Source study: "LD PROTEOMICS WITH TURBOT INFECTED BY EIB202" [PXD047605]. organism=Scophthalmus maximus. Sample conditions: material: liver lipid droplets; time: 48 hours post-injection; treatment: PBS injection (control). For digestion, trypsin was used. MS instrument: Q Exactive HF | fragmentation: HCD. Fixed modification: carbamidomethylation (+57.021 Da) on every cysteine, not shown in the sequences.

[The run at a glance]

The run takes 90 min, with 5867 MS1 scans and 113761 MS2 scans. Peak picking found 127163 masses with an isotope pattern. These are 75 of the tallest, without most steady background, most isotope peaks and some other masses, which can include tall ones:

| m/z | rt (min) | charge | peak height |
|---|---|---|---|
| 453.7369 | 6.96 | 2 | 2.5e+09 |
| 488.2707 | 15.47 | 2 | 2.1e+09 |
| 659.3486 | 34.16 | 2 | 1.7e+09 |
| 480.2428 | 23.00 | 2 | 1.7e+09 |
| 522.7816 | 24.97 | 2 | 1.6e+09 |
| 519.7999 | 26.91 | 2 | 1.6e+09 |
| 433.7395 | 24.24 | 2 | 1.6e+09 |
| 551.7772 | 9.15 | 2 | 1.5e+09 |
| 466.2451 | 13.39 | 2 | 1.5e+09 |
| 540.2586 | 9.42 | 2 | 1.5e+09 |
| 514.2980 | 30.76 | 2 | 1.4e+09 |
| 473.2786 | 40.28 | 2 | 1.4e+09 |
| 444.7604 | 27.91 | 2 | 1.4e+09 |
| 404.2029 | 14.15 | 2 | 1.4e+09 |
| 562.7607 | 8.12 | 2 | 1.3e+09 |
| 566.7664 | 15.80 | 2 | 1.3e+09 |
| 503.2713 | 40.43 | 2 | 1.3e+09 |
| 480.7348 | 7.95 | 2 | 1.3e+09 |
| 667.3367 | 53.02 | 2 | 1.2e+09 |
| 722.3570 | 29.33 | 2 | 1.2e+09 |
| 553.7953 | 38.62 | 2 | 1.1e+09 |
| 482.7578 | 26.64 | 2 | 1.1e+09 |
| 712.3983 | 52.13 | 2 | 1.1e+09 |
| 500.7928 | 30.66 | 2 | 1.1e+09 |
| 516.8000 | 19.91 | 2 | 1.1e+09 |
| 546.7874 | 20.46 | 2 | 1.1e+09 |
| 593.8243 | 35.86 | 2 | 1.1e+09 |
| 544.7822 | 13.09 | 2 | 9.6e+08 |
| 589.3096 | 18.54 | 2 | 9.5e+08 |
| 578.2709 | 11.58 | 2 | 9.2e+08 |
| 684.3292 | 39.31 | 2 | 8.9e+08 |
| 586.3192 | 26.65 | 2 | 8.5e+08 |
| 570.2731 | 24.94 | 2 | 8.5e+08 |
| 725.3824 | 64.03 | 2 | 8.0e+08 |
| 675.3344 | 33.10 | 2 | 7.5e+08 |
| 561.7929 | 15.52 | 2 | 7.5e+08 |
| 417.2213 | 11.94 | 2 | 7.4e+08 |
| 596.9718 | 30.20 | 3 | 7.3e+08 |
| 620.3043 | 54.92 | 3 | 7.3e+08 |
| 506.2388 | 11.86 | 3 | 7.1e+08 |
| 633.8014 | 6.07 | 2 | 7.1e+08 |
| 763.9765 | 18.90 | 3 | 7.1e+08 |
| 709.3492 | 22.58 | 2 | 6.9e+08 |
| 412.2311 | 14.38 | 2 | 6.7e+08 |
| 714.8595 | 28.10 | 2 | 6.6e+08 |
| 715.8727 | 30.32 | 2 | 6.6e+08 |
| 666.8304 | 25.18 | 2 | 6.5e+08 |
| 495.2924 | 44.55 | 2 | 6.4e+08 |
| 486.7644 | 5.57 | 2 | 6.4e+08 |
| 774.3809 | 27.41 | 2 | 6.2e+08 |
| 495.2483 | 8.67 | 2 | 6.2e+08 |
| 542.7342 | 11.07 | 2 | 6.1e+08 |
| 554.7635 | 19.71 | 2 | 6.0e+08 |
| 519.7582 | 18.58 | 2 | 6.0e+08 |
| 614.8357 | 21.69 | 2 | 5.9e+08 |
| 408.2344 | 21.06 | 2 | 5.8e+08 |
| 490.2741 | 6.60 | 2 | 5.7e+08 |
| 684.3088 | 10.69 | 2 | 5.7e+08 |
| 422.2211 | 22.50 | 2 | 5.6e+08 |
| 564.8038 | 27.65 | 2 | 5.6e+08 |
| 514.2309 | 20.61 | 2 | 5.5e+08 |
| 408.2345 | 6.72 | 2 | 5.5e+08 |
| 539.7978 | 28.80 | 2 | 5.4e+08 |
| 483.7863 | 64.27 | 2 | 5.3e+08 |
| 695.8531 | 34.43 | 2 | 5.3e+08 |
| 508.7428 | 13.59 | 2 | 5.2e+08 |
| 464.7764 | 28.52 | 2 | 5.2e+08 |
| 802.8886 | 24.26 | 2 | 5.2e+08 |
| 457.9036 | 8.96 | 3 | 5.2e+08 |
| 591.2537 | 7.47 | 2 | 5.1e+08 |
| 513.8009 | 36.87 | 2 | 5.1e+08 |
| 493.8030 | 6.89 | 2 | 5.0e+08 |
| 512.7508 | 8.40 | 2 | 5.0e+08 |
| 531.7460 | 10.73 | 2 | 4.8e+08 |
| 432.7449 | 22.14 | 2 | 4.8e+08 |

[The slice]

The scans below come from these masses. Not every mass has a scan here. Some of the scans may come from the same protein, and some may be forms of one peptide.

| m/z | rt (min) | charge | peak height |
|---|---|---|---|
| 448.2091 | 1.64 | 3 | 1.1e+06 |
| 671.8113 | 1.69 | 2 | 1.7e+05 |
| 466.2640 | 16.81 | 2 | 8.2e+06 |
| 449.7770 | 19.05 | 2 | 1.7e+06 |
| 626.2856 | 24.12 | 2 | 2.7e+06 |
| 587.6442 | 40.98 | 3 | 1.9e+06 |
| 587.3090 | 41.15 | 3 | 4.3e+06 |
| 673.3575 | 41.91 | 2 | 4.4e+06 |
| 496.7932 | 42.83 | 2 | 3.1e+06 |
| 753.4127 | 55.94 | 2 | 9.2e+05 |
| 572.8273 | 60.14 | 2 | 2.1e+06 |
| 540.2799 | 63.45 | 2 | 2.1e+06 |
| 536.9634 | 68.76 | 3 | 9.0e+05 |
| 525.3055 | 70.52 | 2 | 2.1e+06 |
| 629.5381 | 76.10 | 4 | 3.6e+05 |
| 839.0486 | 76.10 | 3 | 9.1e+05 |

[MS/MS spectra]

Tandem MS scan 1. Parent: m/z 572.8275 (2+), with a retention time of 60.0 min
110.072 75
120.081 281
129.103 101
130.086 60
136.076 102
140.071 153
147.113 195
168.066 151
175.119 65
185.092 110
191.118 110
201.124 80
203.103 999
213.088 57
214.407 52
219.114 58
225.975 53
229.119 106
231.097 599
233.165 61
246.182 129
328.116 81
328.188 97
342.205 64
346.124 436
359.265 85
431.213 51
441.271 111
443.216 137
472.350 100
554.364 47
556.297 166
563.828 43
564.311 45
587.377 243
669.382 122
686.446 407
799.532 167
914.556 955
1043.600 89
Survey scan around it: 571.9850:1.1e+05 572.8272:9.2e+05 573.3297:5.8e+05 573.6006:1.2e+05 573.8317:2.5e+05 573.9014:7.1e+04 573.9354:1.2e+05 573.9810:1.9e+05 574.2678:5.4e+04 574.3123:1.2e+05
Labelled peaks:
  203.103 a2
  914.556 y8
  231.097 b2
  346.124 b3
  686.446 y6
  587.377 y5
  147.113 y1
  799.532 y7
  443.216 internal-DLVD
  246.182 y2
  441.271 internal-LVDI
  229.119 internal-DL
  129.103 y1-H2O
  472.350 y4
  328.188 internal-DLV
  1043.600 y9
  359.265 y3
  328.116 b3-H2O
  201.124 internal-DL-CO
  342.205 internal-DIL
  130.086 y1-NH3
  213.088 b2-H2O
  564.311 precursor-NH3^2
Likeliest peptide: TEDLVDILVK
Estimated confidence: high, 99%

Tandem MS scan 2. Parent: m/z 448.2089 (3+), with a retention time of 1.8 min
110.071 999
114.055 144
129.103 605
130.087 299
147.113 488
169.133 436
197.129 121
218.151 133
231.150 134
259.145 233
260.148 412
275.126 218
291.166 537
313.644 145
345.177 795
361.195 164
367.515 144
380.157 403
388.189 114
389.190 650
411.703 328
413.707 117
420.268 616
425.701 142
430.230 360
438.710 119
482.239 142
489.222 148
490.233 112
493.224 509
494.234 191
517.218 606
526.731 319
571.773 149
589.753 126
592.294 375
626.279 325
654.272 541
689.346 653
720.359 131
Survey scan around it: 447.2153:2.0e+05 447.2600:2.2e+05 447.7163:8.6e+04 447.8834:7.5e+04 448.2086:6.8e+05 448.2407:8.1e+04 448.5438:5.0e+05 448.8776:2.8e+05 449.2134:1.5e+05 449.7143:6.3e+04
Labelled peaks:
  110.071 H immonium
  345.177 y7^2
  689.346 y7
  517.218 b4
  129.103 y1-H2O
  654.272 b5
  291.166 y3
  493.224 y5
  147.113 y1
  169.133 internal-PV-CO
  380.157 b3
  592.294 y6
  626.279 a5
  526.731 b9^2
  130.087 y1-NH3
  275.126 internal-HH
  489.222 a4
  114.055 b1
  367.515 y10^3
  482.239 y9^2
  425.701 b7^2
  589.753 b11-H2O^2
  197.129 internal-PV
  413.707 y8^2
Likeliest peptide: (ac)-AEHHHPVSDSGK
Estimated confidence: high, 99%

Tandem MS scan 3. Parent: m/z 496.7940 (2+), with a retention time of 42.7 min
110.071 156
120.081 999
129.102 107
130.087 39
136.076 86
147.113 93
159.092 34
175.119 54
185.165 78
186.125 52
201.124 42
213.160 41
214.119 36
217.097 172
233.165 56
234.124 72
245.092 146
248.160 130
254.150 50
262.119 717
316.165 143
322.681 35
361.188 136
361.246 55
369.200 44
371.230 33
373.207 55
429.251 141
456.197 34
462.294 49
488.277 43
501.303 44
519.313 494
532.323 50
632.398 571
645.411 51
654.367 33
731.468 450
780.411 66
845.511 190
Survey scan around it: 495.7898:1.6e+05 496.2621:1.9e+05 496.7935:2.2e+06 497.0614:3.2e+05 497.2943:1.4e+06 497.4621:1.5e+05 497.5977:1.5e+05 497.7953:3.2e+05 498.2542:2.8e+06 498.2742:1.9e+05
Labelled peaks:
  120.081 F immonium
  262.119 b2
  632.398 y6
  519.313 y5
  731.468 y7
  845.511 y8
  245.092 b2-NH3
  361.188 b3
  248.160 y2
  129.102 y1-H2O
  147.113 y1
  185.165 internal-VL-CO
  234.124 a2
  373.207 internal-GTIT
  361.246 y3
  186.125 internal-NV-CO
  462.294 y4
  501.303 y5-H2O
  488.277 precursor-NH3^2
  213.160 internal-VL
  130.087 y1-NH3
  214.119 internal-NV
  371.230 internal-VLGT
Likeliest peptide: FNVLGTITK
Estimated confidence: high, 99%

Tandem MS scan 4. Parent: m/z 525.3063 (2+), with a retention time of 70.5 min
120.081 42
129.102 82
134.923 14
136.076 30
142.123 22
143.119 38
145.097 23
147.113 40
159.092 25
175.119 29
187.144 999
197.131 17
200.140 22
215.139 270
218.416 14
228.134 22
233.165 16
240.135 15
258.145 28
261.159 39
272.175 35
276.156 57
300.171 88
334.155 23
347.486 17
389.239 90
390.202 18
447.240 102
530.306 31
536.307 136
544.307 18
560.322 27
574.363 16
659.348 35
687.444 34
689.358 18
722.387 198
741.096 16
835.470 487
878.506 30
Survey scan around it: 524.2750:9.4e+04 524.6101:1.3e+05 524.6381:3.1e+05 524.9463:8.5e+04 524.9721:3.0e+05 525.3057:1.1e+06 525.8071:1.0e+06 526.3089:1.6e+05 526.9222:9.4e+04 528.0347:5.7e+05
Labelled peaks:
  187.144 a2
  835.470 y6
  215.139 b2
  722.387 y5
  536.307 y4
  447.240 internal-LWF
  389.239 y3
  300.171 internal-LW
  129.102 y1-H2O
  276.156 y2
  120.081 F immonium
  147.113 y1
  261.159 internal-FL
  272.175 internal-LW-CO
  258.145 y2-H2O
  560.322 internal-ILWF
  159.092 W immonium
  334.155 internal-WF
  390.202 internal-FLE
  197.131 b2-H2O
  233.165 internal-FL-CO
Likeliest peptide: TILWFLEK
Estimated confidence: high, 99%

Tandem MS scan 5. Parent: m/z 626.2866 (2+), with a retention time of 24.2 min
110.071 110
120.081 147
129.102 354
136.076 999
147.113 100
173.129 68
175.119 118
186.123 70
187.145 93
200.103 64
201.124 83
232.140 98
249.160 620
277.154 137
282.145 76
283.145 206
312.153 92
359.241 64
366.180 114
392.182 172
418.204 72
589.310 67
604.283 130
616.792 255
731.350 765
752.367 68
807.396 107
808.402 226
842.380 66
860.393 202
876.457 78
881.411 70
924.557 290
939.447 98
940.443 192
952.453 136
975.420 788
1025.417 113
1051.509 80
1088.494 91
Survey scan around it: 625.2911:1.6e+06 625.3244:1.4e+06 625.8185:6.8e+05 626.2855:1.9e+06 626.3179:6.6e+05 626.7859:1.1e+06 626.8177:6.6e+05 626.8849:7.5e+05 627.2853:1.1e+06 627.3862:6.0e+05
Labelled peaks:
  136.076 Y immonium
  975.420 y8
  731.350 y6
  249.160 a2
  860.393 y7
  392.182 b3
  277.154 b2
  175.119 y1
  366.180 y6^2
  1088.494 y9
  842.380 y7-H2O
  359.241 y3
Likeliest peptide: YLDEPCDLAR
Estimated confidence: high, 99%

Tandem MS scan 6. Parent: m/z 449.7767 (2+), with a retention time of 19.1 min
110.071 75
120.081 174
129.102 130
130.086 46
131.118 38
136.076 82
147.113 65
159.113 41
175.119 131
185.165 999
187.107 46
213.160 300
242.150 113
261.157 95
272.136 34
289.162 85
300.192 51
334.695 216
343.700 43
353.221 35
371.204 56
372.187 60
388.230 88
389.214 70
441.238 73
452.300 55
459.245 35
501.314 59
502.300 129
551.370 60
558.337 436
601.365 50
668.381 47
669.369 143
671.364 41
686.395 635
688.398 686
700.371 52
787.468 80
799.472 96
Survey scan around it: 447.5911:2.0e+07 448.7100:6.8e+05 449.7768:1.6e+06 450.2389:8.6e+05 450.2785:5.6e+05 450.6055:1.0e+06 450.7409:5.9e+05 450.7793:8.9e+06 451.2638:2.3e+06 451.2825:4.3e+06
Labelled peaks:
  185.165 a2
  686.395 y6
  558.337 y5
  213.160 b2
  669.369 y6-NH3
  175.119 y1
  242.150 internal-LQ
  799.472 y7
  388.230 y3
  289.162 y2
  501.314 y4
  371.204 y3-NH3
  343.700 y6^2
  272.136 y2-NH3
Likeliest peptide: VLQGLVNR
Estimated confidence: high, 99%

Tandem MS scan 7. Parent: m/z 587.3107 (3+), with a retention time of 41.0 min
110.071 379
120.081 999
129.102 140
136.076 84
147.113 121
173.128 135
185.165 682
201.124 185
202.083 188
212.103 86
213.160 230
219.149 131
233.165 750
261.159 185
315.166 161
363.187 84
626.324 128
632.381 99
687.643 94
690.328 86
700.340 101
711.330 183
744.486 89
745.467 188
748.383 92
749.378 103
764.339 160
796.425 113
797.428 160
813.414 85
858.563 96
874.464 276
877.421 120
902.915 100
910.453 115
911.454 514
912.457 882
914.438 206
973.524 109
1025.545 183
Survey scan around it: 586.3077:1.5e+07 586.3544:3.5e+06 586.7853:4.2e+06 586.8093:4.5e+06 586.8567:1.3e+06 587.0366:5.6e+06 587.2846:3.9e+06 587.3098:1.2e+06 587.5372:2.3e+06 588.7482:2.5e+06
Labelled peaks:
  120.081 F immonium
  110.071 H immonium
  219.149 a2
  748.383 y12-H2O^2
Likeliest peptide: FVQEESFLLQHNIR
Estimated confidence: low, 55%

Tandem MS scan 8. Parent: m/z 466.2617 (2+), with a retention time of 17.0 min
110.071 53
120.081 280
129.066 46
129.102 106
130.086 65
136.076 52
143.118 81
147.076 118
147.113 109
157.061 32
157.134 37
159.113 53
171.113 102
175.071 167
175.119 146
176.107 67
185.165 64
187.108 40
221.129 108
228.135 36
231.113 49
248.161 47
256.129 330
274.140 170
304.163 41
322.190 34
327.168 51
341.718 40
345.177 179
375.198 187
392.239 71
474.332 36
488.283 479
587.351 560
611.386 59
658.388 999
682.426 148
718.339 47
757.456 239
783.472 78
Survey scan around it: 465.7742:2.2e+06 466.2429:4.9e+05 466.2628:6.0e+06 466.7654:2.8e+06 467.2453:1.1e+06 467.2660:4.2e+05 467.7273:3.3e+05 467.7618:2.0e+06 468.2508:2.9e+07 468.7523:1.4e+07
Labelled peaks:
  658.388 y6
  587.351 y5
  488.283 y4
  256.129 b3-H2O
  757.456 y7
  375.198 y3
  345.177 b4
  274.140 b3
  175.071 b2
  175.119 y1
  147.076 a2
  171.113 internal-VA
  143.118 internal-VA-CO
  159.113 internal-SV-CO
  327.168 b4-H2O
  304.163 y2
  187.108 internal-SV
  157.061 b2-H2O
Likeliest peptide: SSVAVLAER
Estimated confidence: fairly high, 90%
Apparently also in the isolation window: FTAHLLTK (2+, m/z 465.77): y1 147.113, y2 248.161, y4 474.332, y5 611.386, y6 682.426, y7 783.472

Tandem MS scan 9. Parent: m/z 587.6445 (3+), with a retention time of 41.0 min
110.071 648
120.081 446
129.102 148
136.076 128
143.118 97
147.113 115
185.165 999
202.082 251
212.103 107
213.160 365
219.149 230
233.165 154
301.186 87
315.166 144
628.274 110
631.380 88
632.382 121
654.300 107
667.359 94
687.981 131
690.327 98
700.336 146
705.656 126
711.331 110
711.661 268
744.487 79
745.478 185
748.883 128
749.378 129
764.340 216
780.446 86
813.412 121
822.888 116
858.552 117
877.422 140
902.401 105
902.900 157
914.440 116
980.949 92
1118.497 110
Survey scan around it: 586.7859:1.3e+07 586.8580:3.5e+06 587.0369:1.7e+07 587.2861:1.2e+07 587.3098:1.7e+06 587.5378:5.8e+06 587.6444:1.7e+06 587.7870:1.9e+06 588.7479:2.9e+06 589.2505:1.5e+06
Labelled peaks:
  110.071 H immonium
  120.081 F immonium
  219.149 a2
  748.883 y12-NH3^2
  667.359 y5
  780.446 y6
Likeliest peptide: FVQEESFLLQHNIR with an M+1 precursor
Estimated confidence: low, 60%

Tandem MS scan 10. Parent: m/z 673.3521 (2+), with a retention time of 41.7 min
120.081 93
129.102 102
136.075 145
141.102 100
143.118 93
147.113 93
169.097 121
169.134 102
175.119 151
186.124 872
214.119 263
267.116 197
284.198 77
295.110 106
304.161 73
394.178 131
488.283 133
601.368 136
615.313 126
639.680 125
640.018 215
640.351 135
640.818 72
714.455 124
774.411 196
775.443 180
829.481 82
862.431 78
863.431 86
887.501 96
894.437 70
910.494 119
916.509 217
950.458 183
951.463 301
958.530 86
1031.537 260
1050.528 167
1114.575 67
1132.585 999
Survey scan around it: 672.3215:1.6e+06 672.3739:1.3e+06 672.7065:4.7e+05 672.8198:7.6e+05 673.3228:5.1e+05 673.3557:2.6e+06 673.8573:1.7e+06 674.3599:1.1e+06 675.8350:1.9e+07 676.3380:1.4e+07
Labelled peaks:
  1132.585 y10
  186.124 a2
  214.119 b2
  1031.537 y9
  916.509 y8
  175.119 y1
  601.368 y5
  488.283 y4
  714.455 y6
  829.481 y7
  304.161 y2
  1114.575 y10-H2O
Likeliest peptide: NVTDSDILALER
Estimated confidence: high, 99%

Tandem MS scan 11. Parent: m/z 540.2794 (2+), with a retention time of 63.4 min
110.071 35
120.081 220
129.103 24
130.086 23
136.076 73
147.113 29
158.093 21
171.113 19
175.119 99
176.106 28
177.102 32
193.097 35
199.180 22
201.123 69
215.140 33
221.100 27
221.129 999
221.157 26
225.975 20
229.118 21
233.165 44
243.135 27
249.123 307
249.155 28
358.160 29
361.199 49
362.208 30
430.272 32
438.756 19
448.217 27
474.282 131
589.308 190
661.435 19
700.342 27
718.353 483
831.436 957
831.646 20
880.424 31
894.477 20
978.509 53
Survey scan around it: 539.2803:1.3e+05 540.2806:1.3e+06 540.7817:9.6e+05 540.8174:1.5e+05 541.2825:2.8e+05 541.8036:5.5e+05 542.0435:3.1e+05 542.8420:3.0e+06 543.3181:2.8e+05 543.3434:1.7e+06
Labelled peaks:
  221.129 a2
  831.436 y6
  718.353 y5
  249.123 b2
  120.081 F immonium
  589.308 y4
  474.282 y3
  175.119 y1
  201.123 internal-DL-CO
  978.509 y7
  361.199 y2
  215.140 internal-LE-CO
  362.208 b3
  358.160 internal-LED
  243.135 internal-LE
  700.342 y5-H2O
  158.093 y1-NH3
  229.118 internal-DL
Likeliest peptide: TFLEDLWR
Estimated confidence: high, 99%

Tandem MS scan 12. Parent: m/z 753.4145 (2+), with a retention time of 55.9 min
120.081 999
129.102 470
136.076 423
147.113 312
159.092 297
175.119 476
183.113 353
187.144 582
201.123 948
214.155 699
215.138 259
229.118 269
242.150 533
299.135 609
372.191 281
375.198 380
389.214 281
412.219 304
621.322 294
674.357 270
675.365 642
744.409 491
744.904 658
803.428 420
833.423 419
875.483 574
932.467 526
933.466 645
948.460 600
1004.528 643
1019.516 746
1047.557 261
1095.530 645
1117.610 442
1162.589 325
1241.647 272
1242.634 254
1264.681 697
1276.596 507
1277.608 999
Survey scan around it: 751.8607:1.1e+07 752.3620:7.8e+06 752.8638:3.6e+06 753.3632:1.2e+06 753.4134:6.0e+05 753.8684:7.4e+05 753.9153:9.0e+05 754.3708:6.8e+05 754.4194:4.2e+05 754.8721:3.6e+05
Labelled peaks:
  120.081 F immonium
  214.155 a2
  1264.681 y11
  744.904 precursor-NH3^2
  1004.528 y9
  675.365 y6
  875.483 y8
  242.150 b2
  744.409 precursor-H2O^2
  129.102 y1-H2O
  1117.610 y10
  147.113 y1
  389.214 b3
  372.191 b3-NH3
  1241.647 b11-NH3
Likeliest peptide: QLFLETVDLQATK
Estimated confidence: high, 99%

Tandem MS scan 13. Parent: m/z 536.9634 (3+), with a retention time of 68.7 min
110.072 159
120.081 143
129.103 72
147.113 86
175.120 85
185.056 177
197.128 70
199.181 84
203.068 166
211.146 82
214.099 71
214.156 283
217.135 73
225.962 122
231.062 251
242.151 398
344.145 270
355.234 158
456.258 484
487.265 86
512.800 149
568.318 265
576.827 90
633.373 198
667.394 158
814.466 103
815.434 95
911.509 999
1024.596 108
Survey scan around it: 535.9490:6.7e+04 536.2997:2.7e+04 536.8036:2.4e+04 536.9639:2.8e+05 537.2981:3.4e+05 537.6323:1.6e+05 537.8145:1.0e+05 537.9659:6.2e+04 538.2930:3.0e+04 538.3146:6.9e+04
Labelled peaks:
  911.509 y7
  456.258 y7^2
  242.151 internal-IQ
  214.156 internal-IQ-CO
  344.145 b3
  568.318 y9-NH3^2
  231.062 b2
  633.373 y10^2
  203.068 a2
  110.072 H immonium
  667.394 y5
  355.234 internal-LIQ
  512.800 y8^2
  120.081 F immonium
  1024.596 y8
  814.466 y6
  576.827 y9^2
  175.120 y1
  211.146 internal-IP
Likeliest peptide: DDLIQIPFHEIIR
Estimated confidence: high, 99%

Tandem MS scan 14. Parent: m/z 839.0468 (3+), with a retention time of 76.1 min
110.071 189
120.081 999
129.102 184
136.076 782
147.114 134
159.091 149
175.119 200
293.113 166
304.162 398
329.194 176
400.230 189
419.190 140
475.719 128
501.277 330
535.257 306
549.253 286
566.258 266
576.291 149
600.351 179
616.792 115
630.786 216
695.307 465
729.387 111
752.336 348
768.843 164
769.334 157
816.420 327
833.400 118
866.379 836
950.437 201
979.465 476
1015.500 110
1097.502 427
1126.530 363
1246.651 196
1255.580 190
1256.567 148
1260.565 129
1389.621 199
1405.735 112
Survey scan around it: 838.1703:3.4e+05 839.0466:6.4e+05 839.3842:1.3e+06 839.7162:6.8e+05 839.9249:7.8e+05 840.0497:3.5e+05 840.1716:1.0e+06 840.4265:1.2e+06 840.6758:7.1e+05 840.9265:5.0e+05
Labelled peaks:
  120.081 F immonium
  866.379 y6
  136.076 Y immonium
  979.465 y7
  695.307 b12^2
  1097.502 b10
  304.162 y2
  1126.530 y8
  752.336 y5
  549.253 b10^2
  566.258 y4
  630.786 b11^2
  950.437 b9
  175.119 y1
  1255.580 y9
  110.071 H immonium
  293.113 internal-YE
  768.843 b13^2
  159.091 W immonium
  576.291 b5
  419.190 y3
  1260.565 b11
  475.719 b9^2
Likeliest peptide: STHHLTTN(deam)GFYEFLNWFDER
Estimated confidence: fairly high, 90%

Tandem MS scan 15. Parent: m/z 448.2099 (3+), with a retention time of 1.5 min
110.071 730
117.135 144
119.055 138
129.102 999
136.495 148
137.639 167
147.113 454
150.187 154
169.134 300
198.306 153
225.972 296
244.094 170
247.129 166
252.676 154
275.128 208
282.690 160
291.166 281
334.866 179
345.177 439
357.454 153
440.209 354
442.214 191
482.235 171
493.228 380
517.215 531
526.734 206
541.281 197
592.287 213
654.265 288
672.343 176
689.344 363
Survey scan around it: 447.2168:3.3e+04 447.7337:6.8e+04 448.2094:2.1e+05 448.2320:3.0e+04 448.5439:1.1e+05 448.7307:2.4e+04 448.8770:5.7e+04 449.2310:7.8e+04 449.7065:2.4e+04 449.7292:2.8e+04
Same precursor as scan 2 and at about the same time. Recurring here: scan 2's b9^2, y1, y3, y5, y6, y7, y7^2 and y9^2.
Labelled peaks:
  129.102 y1-H2O
  110.071 H immonium
  517.215 b4
  147.113 y1
  345.177 y7^2
  493.228 y5
  689.344 y7
  654.265 b5
  291.166 y3
  592.287 y6
  526.734 b9^2
  482.235 y9^2
Likeliest peptide: (ac)-AEHHHPVSDSGK
Estimated confidence: high, 99%

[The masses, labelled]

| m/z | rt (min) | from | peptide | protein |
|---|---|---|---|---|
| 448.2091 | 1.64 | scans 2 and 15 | (ac)-AEHHHPVSDSGK | Dolichyl-diphosphooligosaccharide--protein glycosyltransferase subunit STT3B (A0A8D3E525) |
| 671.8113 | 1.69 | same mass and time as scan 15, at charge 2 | (ac)-AEHHHPVSDSGK | Dolichyl-diphosphooligosaccharide--protein glycosyltransferase subunit STT3B (A0A8D3E525) |
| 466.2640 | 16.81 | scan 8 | SSVAVLAER | Dolichyl-diphosphooligosaccharide--protein glycosyltransferase subunit STT3B (A0A8D3E525) |
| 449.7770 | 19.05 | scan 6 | VLQGLVNR | Signal transducer and activator of transcription (A0A6A4SYC1) |
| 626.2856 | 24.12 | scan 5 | YLDEPCDLAR | Signal transducer and activator of transcription (A0A6A4SYC1) |
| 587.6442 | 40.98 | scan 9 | FVQEESFLLQHNIR with an M+1 precursor (uncertain) | Signal transducer and activator of transcription (A0A6A4SYC1), if the peptide is right |
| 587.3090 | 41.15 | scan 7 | FVQEESFLLQHNIR (uncertain) | Signal transducer and activator of transcription (A0A6A4SYC1), if the peptide is right |
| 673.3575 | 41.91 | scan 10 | NVTDSDILALER | si:ch73-390b10.2 |
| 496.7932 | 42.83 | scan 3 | FNVLGTITK | Signal transducer and activator of transcription (A0A6A4SYC1) |
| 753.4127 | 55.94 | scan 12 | QLFLETVDLQATK | si:ch73-390b10.2 |
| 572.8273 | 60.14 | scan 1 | TEDLVDILVK | Signal transducer and activator of transcription (A0A6A4SYC1) |
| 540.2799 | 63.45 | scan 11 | TFLEDLWR | Signal transducer and activator of transcription (A0A6A4SYC1) |
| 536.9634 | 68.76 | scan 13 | DDLIQIPFHEIIR | Signal transducer and activator of transcription (A0A6A4SYC1) |
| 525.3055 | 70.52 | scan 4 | TILWFLEK | Signal transducer and activator of transcription (A0A6A4SYC1) |
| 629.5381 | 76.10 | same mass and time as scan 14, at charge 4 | STHHLTTN(deam)GFYEFLNWFDER | Dolichyl-diphosphooligosaccharide--protein glycosyltransferase subunit STT3B (A0A8D3E525) |
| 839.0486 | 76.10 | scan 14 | STHHLTTN(deam)GFYEFLNWFDER | Dolichyl-diphosphooligosaccharide--protein glycosyltransferase subunit STT3B (A0A8D3E525) |

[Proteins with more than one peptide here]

- Scans 1, 3, 4, 5, 6, 11 and 13: 7 peptides of Signal transducer and activator of transcription (F2P81_012770, A0A6A4SYC1). These scans cover residues 122-139, 223-230, 249-258, 394-402, 581-588 and 649-661 of its 814 residues. Scans 7 and 9 may belong here too.
- Scans 2, 8, 14 and 15: 3 peptides of Dolichyl-diphosphooligosaccharide--protein glycosyltransferase subunit STT3B (LOC118302363, A0A8D3E525). These scans cover residues 2-13, 31-39 and 106-125 of its 821 residues.
- Scans 10 and 12: 2 peptides of Golgi pH regulator (si:ch73-390b10.2, A0A8D3B8E5). These scans cover residues 180-191 and 260-272 of its 487 residues.